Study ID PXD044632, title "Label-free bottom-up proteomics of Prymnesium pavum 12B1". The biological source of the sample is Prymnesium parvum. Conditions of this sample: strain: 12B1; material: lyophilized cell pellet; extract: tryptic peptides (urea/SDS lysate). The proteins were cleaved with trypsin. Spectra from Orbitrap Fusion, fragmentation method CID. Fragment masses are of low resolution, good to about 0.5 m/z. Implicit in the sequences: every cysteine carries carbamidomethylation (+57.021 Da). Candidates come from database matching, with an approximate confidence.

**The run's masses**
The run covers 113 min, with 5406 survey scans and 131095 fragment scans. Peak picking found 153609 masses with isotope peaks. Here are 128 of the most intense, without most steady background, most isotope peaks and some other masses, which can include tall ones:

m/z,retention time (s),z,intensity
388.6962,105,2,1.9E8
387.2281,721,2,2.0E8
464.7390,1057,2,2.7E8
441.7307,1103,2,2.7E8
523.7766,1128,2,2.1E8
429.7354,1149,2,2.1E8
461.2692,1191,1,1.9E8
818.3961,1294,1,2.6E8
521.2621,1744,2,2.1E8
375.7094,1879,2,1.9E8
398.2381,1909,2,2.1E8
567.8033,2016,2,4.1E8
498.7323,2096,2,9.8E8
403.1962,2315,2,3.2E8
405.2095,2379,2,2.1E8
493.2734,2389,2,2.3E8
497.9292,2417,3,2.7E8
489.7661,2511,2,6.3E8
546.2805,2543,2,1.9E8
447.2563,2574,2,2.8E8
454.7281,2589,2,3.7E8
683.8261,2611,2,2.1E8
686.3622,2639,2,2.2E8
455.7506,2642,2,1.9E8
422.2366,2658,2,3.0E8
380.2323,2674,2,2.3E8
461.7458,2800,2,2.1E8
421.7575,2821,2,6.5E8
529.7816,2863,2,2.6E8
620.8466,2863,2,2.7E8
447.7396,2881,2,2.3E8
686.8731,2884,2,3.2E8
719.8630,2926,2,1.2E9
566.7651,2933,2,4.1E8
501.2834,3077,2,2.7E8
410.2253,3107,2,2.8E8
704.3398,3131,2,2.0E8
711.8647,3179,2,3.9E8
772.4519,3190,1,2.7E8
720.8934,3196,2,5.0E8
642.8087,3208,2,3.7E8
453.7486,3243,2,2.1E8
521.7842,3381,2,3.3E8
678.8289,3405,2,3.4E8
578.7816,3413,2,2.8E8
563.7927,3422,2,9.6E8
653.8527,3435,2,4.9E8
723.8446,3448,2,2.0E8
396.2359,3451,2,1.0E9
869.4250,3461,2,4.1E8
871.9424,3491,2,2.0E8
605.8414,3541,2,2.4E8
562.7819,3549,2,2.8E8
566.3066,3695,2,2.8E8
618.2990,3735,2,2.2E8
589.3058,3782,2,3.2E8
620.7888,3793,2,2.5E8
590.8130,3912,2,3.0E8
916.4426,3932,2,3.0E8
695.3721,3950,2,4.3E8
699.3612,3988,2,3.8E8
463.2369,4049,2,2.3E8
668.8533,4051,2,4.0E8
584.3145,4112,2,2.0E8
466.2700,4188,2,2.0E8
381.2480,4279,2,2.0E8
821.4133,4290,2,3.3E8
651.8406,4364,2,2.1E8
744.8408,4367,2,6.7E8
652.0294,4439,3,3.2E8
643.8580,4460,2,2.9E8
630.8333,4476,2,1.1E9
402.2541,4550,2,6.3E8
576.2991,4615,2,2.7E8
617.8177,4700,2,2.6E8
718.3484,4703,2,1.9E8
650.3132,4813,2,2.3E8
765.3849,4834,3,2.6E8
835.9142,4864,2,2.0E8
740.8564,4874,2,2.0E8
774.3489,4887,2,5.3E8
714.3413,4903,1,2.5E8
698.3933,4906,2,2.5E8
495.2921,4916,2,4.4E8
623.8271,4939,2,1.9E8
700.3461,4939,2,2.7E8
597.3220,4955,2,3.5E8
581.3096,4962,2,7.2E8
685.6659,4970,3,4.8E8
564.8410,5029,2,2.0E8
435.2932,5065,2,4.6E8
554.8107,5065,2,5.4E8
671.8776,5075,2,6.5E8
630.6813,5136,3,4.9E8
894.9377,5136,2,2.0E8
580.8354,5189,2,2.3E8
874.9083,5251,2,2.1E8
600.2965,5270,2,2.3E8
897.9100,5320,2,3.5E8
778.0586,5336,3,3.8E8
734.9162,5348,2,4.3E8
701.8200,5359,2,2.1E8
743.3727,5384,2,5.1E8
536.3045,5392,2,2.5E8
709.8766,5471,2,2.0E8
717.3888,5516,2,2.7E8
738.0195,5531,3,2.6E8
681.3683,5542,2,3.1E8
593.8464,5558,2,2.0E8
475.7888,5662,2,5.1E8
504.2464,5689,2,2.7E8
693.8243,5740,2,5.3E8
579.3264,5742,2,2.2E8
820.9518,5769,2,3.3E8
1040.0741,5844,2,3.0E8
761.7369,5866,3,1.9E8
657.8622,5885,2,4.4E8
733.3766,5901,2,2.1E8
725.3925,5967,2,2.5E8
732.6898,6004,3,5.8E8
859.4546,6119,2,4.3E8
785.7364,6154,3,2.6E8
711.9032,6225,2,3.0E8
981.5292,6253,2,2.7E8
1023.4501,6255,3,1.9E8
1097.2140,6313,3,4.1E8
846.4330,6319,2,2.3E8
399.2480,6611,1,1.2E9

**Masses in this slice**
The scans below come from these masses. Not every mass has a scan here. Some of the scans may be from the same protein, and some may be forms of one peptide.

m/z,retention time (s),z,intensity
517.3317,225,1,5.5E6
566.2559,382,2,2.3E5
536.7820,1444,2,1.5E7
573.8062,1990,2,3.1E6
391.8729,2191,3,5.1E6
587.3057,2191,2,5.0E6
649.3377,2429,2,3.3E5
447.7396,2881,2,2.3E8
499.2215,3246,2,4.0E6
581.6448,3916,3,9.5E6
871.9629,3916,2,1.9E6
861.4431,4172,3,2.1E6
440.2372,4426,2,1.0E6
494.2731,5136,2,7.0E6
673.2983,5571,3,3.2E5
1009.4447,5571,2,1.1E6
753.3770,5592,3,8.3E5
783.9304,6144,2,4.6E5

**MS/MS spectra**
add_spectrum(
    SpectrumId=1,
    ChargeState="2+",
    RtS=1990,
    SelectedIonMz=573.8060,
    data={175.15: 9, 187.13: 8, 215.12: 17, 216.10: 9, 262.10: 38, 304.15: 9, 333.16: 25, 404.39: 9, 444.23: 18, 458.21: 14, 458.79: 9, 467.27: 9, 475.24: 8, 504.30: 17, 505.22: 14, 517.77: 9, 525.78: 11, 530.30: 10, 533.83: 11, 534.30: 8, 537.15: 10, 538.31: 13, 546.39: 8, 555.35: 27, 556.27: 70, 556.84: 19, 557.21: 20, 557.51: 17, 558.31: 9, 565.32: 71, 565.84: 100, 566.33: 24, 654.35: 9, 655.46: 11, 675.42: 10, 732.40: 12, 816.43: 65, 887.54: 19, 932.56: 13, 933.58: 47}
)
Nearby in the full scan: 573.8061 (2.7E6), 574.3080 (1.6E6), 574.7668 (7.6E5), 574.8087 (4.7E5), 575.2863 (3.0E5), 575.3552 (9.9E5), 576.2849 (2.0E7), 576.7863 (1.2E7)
Suggested sequence: LTSNGVATVER [fairly confident]
Protein: ABM domain-containing protein (AB1Y20_012201, A0AB34IP40)
Labelled peaks: 175.15 y1, 187.13 a2, 215.12 b2, 304.15 y2, 504.30 y4, 555.35 b6-NH3, 932.56 y9

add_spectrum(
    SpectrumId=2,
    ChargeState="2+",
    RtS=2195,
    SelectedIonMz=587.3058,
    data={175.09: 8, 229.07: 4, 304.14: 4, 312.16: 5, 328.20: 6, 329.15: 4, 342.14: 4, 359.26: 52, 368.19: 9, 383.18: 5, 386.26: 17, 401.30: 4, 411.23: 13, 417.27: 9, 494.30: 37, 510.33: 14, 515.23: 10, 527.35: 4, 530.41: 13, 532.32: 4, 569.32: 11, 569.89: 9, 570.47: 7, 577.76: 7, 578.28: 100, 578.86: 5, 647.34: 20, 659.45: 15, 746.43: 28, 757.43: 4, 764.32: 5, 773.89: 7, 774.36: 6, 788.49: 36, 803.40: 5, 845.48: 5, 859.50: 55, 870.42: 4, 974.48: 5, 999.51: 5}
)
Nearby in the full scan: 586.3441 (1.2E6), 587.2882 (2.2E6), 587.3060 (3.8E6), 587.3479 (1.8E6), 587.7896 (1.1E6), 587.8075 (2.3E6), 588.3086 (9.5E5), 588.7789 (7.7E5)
Suggested sequence: GEKAEEILER [confident]
Protein: 50S ribosomal protein L5, chloroplastic (AB1Y20_003633, A0AB34J736)
Labelled peaks: 175.09 y1, 304.14 y2, 368.19 b4-H2O, 386.26 b4, 417.27 y3, 494.30 y8(2+), 515.23 b5, 530.41 y4, 578.28 precursor-H2O(2+), 659.45 y5, 757.43 b7, 788.49 y6, 859.50 y7, 870.42 b8, 999.51 b9

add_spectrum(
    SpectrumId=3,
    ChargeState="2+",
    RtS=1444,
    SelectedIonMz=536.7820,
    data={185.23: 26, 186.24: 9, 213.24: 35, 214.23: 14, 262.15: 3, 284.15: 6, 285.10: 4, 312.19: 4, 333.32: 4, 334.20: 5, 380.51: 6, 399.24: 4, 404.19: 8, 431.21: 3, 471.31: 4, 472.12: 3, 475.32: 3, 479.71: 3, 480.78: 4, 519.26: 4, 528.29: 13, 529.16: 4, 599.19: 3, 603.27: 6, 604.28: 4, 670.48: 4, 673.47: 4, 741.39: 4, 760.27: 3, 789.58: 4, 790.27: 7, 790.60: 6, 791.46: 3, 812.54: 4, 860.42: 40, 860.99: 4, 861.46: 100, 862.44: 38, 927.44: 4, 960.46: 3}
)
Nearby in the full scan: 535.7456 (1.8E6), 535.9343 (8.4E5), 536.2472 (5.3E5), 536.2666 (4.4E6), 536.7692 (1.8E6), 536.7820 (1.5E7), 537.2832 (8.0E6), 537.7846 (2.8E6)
Suggested sequence: IVADAQAAADK [confident]
Protein: TolA protein (AB1Y20_022937, A0AB34JES2)
Labelled peaks: 185.23 a2, 213.24 b2, 262.15 y2, 284.15 b3, 333.32 y3, 399.24 b4, 404.19 y4, 475.32 y5, 603.27 y6, 860.42 y9

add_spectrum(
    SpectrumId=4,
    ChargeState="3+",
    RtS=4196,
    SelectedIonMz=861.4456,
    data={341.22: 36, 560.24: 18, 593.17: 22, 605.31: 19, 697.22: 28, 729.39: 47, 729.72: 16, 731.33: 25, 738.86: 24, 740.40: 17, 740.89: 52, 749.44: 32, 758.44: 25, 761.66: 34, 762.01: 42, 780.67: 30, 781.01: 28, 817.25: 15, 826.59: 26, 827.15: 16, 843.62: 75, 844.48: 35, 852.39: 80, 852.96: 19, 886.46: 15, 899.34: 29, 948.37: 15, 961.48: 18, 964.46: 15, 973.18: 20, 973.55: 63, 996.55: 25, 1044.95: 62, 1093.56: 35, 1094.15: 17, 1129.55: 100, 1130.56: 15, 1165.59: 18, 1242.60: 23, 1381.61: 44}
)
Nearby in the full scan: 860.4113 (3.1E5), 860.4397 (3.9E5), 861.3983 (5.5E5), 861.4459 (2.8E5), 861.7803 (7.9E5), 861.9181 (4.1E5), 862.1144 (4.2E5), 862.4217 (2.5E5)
Suggested sequence: LEGPPPPPPPPPAEAPRPLDGADAAR [fairly confident]
Protein: Uncharacterized protein (AB1Y20_010167, A0AB34K4A1)
Labelled peaks: 560.24 y6, 605.31 y12(2+), 729.39 y22(3+), 762.01 y23(3+), 781.01 y24(3+), 899.34 y18(2+), 948.37 y19(2+), 961.48 b10-H2O, 996.55 y20(2+), 1044.95 y21(2+), 1093.56 y22(2+)

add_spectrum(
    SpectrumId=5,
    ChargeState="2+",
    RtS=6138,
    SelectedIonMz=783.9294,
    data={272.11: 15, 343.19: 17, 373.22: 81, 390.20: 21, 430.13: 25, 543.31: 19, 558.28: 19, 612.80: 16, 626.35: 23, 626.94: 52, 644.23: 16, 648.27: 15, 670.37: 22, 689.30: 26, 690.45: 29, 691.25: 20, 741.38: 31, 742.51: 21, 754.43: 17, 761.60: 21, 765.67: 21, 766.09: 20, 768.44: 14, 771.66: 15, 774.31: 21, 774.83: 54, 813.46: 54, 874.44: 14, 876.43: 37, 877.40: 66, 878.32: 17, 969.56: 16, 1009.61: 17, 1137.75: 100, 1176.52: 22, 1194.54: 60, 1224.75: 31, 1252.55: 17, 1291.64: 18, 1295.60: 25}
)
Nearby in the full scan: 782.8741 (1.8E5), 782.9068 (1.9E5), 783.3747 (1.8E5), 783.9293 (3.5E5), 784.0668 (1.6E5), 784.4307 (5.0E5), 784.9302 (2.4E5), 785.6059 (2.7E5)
Suggested sequence: DVGASPAGVAALGAALAR [fairly confident]
Protein: Uncharacterized protein (AB1Y20_010167, A0AB34K4A1)
Labelled peaks: 272.11 b3, 343.19 b4, 430.13 b5, 558.28 y6, 612.80 y14(2+), 648.27 y15(2+), 754.43 b9, 774.83 precursor-H2O(2+), 813.46 y9, 969.56 y11, 1009.61 b12, 1137.75 y13, 1224.75 y14, 1295.60 y15

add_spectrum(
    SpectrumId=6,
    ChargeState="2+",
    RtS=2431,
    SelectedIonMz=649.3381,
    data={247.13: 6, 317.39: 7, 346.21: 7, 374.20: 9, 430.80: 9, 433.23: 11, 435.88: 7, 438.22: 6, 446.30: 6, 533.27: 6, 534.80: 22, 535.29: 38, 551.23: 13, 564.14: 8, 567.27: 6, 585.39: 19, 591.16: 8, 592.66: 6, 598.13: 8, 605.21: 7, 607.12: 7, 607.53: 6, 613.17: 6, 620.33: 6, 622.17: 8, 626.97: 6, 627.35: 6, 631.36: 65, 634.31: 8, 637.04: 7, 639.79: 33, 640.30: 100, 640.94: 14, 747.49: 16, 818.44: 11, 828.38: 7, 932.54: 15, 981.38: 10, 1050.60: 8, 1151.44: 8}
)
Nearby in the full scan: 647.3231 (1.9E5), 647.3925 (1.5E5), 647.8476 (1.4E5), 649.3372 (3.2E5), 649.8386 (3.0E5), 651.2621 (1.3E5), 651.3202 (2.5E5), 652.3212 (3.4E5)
Suggested sequence: IDHNASTIEGLK [confident]
Protein: Uncharacterized protein (AB1Y20_010167, A0AB34K4A1)
Labelled peaks: 317.39 y3, 374.20 y7(2+), 446.30 y4, 533.27 b5-H2O, 535.29 y10(2+), 551.23 b5, 620.33 b6-H2O, 640.30 precursor-H2O(2+), 747.49 y7, 818.44 y8, 932.54 y9, 981.38 b9, 1151.44 b11

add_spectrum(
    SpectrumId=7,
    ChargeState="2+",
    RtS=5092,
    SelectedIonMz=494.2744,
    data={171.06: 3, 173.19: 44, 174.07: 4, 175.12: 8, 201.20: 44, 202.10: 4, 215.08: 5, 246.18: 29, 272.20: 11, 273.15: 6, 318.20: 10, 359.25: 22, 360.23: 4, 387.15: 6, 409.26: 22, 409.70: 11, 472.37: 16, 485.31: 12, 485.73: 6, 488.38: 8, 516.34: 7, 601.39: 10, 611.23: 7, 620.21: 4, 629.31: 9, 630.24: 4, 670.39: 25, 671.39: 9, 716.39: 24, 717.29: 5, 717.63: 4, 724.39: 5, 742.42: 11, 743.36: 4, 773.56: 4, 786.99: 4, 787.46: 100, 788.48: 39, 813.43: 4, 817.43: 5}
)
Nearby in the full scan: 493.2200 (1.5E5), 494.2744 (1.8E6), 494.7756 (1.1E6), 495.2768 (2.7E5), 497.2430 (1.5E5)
Suggested sequence: SLADELLAR [confident]
Protein: Uncharacterized protein (AB1Y20_010167, A0AB34K4A1)
Labelled peaks: 173.19 a2, 175.12 y1, 201.20 b2, 246.18 y2, 272.20 b3, 359.25 y3, 360.23 y3 isotope, 387.15 b4, 472.37 y4, 485.31 precursor-H2O(2+), 516.34 b5, 601.39 y5, 611.23 b6-H2O, 629.31 b6, 630.24 b6 isotope, 716.39 y6, 717.29 y6 isotope, 724.39 b7-H2O, 742.42 b7, 743.36 b7 isotope, 787.46 y7, 788.48 y7 isotope, 813.43 b8

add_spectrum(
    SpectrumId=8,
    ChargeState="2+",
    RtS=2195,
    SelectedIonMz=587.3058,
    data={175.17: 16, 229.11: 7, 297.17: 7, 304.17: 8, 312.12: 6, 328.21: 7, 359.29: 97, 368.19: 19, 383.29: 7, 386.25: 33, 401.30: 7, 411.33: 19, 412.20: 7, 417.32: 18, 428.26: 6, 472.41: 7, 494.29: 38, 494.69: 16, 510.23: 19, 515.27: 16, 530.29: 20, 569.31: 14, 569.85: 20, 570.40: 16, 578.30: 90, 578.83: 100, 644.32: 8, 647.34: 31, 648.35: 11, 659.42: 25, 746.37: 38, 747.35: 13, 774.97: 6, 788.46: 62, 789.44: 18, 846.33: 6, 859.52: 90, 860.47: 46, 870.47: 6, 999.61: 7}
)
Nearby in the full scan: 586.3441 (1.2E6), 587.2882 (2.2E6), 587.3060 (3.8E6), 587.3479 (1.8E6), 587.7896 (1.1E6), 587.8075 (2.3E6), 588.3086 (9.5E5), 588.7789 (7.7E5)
Same precursor as scan 2 and at about the same time. The peaks in common include that scan's y1, y2, y3, y4, y5, y6, y7 and y8(2+).
Suggested sequence: GEKAEEILER [confident]
Protein: 50S ribosomal protein L5, chloroplastic (AB1Y20_003633, A0AB34J736)
Labelled peaks: 175.17 y1, 297.17 b3-H2O, 304.17 y2, 368.19 b4-H2O, 386.25 b4, 417.32 y3, 494.29 y8(2+), 515.27 b5, 530.29 y4, 578.30 precursor-H2O(2+), 644.32 b6, 659.42 y5, 788.46 y6, 789.44 y6 isotope, 859.52 y7, 860.47 y7 isotope, 870.47 b8, 999.61 b9

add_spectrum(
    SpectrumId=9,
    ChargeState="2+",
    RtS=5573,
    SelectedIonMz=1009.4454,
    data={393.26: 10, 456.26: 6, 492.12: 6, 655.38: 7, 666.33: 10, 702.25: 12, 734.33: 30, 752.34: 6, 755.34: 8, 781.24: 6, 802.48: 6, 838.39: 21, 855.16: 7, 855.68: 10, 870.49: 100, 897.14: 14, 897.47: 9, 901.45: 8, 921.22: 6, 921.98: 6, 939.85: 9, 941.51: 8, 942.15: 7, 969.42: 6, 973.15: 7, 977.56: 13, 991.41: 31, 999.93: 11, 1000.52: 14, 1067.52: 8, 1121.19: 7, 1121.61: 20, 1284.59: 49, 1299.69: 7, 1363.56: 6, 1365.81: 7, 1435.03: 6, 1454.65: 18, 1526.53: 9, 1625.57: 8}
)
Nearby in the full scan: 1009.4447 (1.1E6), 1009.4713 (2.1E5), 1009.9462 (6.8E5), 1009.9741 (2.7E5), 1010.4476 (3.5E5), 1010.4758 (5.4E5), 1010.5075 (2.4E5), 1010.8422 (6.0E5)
Suggested sequence: YDPSTGIYGM[+15.9949]DFYVVM[+15.9949]K [confident]
Protein: 50S ribosomal protein L5, chloroplastic (AB1Y20_003633, A0AB34J736)
Labelled peaks: 393.26 y3, 492.12 y4, 655.38 y5, 734.33 b7, 802.48 y6, 870.49 y15(2+), 897.14 b8, 1000.52 precursor-H2O(2+), 1121.61 y9, 1284.59 y10, 1363.56 b12, 1454.65 y12, 1526.53 b13

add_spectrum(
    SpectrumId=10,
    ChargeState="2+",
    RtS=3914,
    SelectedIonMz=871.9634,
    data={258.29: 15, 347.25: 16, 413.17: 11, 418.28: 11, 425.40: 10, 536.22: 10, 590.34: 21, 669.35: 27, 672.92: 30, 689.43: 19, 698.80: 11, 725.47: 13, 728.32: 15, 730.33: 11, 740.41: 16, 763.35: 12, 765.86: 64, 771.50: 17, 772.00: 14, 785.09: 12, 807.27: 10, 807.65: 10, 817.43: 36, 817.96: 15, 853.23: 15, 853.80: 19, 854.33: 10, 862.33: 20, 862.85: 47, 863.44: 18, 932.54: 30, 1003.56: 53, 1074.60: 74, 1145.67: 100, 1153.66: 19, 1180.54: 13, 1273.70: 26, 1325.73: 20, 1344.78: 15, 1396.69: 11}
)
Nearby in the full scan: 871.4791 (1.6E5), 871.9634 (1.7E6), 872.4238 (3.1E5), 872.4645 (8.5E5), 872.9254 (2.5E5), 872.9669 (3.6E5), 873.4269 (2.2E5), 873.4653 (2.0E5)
Compared with scan 3, the neutral mass is about 670.36 Da heavier. Shifted by that mass: scan 3's y2 to 932.54 (y9 here), y3 to 1003.56 (y10 here), y4 to 1074.60 (y11 here), y5 to 1145.67 (y12 here), y6 to 1273.70 (y13 here).
Suggested sequence: IVADAQAAADKVTAAAEK [confident]
Protein: TolA protein (AB1Y20_022937, A0AB34JES2)
Labelled peaks: 347.25 y3, 418.28 y4, 590.34 y6, 669.35 b7, 672.92 y14(2+), 689.43 y7, 730.33 y15(2+), 740.41 b8, 765.86 y16(2+), 817.43 y8, 862.85 precursor-H2O(2+), 932.54 y9, 1003.56 y10, 1074.60 y11, 1145.67 y12, 1153.66 b12, 1273.70 y13, 1325.73 b14, 1344.78 y14, 1396.69 b15

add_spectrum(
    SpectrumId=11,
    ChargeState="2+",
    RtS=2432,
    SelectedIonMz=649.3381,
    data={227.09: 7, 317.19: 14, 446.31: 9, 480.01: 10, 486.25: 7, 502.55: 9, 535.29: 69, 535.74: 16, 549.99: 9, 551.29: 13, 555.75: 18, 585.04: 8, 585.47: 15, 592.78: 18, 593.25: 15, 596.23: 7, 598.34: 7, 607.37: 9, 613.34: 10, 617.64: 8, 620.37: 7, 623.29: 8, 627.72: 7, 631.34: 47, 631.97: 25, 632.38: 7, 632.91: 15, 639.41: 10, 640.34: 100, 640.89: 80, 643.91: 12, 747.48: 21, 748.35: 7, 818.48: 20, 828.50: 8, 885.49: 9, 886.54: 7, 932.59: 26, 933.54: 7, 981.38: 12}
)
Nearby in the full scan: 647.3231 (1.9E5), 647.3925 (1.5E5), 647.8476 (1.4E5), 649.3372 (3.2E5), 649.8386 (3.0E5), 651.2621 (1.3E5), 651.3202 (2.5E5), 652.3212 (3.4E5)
The same precursor as scan 6 and at about the same time. Recurring here: that scan's b5, b9, y3, y4, y7, y8, y9 and y10(2+).
Suggested sequence: IDHNASTIEGLK [confident]
Protein: Uncharacterized protein (AB1Y20_010167, A0AB34K4A1)
Labelled peaks: 317.19 y3, 446.31 y4, 535.29 y10(2+), 551.29 b5, 592.78 y11(2+), 620.37 b6-H2O, 640.34 precursor-H2O(2+), 747.48 y7, 748.35 y7 isotope, 818.48 y8, 932.59 y9, 933.54 y9 isotope, 981.38 b9

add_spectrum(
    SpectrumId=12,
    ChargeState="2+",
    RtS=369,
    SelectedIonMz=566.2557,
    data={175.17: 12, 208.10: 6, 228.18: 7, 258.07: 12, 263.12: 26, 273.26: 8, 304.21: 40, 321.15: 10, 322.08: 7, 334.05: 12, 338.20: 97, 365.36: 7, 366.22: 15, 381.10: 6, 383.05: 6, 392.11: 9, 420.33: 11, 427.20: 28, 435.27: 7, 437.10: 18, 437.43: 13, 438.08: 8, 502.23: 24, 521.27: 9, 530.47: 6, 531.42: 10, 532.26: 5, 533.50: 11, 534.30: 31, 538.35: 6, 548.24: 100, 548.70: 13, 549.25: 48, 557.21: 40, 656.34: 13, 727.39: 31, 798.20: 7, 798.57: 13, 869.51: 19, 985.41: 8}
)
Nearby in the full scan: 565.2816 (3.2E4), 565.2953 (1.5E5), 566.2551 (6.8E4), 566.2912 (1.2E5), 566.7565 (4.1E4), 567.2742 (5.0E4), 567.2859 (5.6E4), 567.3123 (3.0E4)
Suggested sequence: DM[+15.9949]AAASEHGVK [confident]
Protein: UV excision repair protein RAD23 (AB1Y20_000544, A0AB34K5L8)
Labelled peaks: 228.18 y2-H2O, 263.12 b2, 334.05 b3, 435.27 y9(2+), 557.21 precursor-H2O(2+), 656.34 y6, 727.39 y7, 798.57 y8, 869.51 y9, 985.41 b10

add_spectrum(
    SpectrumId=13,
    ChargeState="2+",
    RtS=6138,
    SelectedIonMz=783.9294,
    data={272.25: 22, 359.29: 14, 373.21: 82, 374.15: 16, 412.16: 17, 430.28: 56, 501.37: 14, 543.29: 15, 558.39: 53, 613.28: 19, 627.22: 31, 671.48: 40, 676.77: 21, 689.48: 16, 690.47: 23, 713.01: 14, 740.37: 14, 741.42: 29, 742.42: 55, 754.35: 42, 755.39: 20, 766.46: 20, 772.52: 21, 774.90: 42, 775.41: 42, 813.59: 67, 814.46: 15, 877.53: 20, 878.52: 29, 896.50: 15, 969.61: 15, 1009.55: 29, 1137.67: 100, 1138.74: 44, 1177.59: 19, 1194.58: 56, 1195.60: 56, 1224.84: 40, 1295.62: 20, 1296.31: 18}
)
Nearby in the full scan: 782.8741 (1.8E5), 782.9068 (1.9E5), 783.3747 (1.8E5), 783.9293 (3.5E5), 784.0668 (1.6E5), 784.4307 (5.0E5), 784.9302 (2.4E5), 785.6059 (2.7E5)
The same precursor as scan 5 and at about the same time. Recurring here: that scan's b9, b12, y6, y9, y11, y14, y14(2+) and y15.
Suggested sequence: DVGASPAGVAALGAALAR [confident]
Protein: Uncharacterized protein (AB1Y20_010167, A0AB34K4A1)
Labelled peaks: 272.25 b3, 359.29 y3, 412.16 b5-H2O, 430.28 b5 or y4, 501.37 y5, 558.39 y6, 613.28 y14(2+), 671.48 y7, 742.42 y8, 754.35 b9, 755.39 b9 isotope, 775.41 precursor-H2O(2+), 813.59 y9, 814.46 y9 isotope, 878.52 b11-H2O, 896.50 b11, 969.61 y11, 1009.55 b12, 1137.67 y13 or b14, 1224.84 y14, 1295.62 y15

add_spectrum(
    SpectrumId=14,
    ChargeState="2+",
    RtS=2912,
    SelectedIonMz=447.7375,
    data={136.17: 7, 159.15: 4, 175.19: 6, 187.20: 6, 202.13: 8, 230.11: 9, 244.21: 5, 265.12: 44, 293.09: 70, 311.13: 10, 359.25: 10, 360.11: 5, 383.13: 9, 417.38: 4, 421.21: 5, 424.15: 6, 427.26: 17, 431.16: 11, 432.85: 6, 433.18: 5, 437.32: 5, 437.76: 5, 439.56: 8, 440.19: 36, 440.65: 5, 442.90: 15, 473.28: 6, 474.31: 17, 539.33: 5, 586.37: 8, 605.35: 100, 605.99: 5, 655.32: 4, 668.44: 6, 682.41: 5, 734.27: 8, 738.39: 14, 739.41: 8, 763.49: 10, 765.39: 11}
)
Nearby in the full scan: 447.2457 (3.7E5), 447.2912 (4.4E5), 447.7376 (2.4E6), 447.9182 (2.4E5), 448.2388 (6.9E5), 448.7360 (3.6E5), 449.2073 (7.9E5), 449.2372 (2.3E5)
Suggested sequence: unknown

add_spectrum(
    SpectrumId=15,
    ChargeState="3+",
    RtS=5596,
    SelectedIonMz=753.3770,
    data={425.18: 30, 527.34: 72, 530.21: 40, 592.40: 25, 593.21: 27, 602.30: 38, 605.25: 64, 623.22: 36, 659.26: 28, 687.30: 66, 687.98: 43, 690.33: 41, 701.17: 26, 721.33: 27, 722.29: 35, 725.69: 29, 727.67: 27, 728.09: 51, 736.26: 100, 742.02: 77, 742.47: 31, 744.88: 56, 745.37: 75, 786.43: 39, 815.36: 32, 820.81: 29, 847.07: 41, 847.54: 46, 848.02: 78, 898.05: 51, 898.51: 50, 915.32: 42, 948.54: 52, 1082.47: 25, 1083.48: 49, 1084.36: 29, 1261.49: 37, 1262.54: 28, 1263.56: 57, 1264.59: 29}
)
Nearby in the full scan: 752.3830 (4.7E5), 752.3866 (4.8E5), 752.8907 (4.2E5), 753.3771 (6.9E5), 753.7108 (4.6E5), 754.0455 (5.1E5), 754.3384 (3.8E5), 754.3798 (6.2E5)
Suggested sequence: EAYTTGEGALEHLANVGAVVEK [fairly confident]
Protein: ABM domain-containing protein (AB1Y20_012201, A0AB34IP40)
Labelled peaks: 602.30 y6, 623.22 b6, 687.30 b13(2+), 690.33 y13(2+), 701.17 y7, 722.29 b14(2+), 725.69 y14(2+), 815.36 y8, 847.07 y17(2+)

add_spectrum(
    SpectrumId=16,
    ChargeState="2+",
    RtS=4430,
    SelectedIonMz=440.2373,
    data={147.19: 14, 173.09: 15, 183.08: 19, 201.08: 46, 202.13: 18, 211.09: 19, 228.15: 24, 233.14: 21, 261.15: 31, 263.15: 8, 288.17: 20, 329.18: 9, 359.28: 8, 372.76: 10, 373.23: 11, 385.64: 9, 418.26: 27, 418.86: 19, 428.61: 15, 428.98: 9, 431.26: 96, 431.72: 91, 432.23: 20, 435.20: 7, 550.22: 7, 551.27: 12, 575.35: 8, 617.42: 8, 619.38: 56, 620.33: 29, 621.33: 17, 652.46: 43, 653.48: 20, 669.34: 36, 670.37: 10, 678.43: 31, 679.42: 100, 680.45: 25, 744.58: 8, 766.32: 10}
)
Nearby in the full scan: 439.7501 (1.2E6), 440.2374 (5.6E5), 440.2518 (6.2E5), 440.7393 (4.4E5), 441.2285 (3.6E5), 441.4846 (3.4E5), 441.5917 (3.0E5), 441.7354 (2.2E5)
Suggested sequence: LNTAWFK [tentative]
Protein: Uncharacterized protein (AB1Y20_010167, A0AB34K4A1), if the peptide is right
Labelled peaks: 147.19 y1, 211.09 b2-NH3, 228.15 b2, 329.18 b3, 431.26 precursor-H2O(2+), 551.27 y4, 652.46 y5, 653.48 y5 isotope, 766.32 y6

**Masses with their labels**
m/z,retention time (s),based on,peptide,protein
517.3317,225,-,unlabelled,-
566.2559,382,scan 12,DM[+15.9949]AAASEHGVK,UV excision repair protein RAD23 (A0AB34K5L8)
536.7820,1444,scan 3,IVADAQAAADK,TolA protein (A0AB34JES2)
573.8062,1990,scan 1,LTSNGVATVER,ABM domain-containing protein (A0AB34IP40)
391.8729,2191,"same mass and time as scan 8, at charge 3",GEKAEEILER,"50S ribosomal protein L5, chloroplastic (A0AB34J736)"
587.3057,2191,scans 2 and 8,GEKAEEILER,"50S ribosomal protein L5, chloroplastic (A0AB34J736)"
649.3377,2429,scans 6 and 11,IDHNASTIEGLK,Uncharacterized protein (A0AB34K4A1)
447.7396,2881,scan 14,unlabelled,-
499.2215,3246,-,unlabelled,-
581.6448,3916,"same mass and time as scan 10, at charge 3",IVADAQAAADKVTAAAEK,TolA protein (A0AB34JES2)
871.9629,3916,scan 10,IVADAQAAADKVTAAAEK,TolA protein (A0AB34JES2)
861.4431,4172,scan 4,LEGPPPPPPPPPAEAPRPLDGADAAR,Uncharacterized protein (A0AB34K4A1)
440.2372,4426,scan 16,LNTAWFK (uncertain),"Uncharacterized protein (A0AB34K4A1), if the peptide is right"
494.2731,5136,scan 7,SLADELLAR,Uncharacterized protein (A0AB34K4A1)
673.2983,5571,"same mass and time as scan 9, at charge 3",YDPSTGIYGM[+15.9949]DFYVVM[+15.9949]K,"50S ribosomal protein L5, chloroplastic (A0AB34J736)"
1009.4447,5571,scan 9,YDPSTGIYGM[+15.9949]DFYVVM[+15.9949]K,"50S ribosomal protein L5, chloroplastic (A0AB34J736)"
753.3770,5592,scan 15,EAYTTGEGALEHLANVGAVVEK,ABM domain-containing protein (A0AB34IP40)
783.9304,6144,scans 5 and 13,DVGASPAGVAALGAALAR,Uncharacterized protein (A0AB34K4A1)

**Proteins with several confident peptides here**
- Scans 1 and 15: 2 peptides of ABM domain-containing protein (AB1Y20_012201, A0AB34IP40). These scans cover residues 216-248 of its 288 residues.
- Scans 2, 8 and 9: 2 peptides of 50S ribosomal protein L5, chloroplastic (AB1Y20_003633, A0AB34J736). These scans cover residues 104-113 and 147-163 of its 205 residues.
- Scans 3 and 10: 2 peptides of TolA protein (AB1Y20_022937, A0AB34JES2). These scans cover residues 559-576 of its 613 residues.
- Scans 4, 5, 6, 7, 11 and 13: 4 peptides of Uncharacterized protein (AB1Y20_010167, A0AB34K4A1). These scans cover residues 300-317, 551-576, 666-677 and 713-721 of its 1779 residues. Scan 16 may belong here too.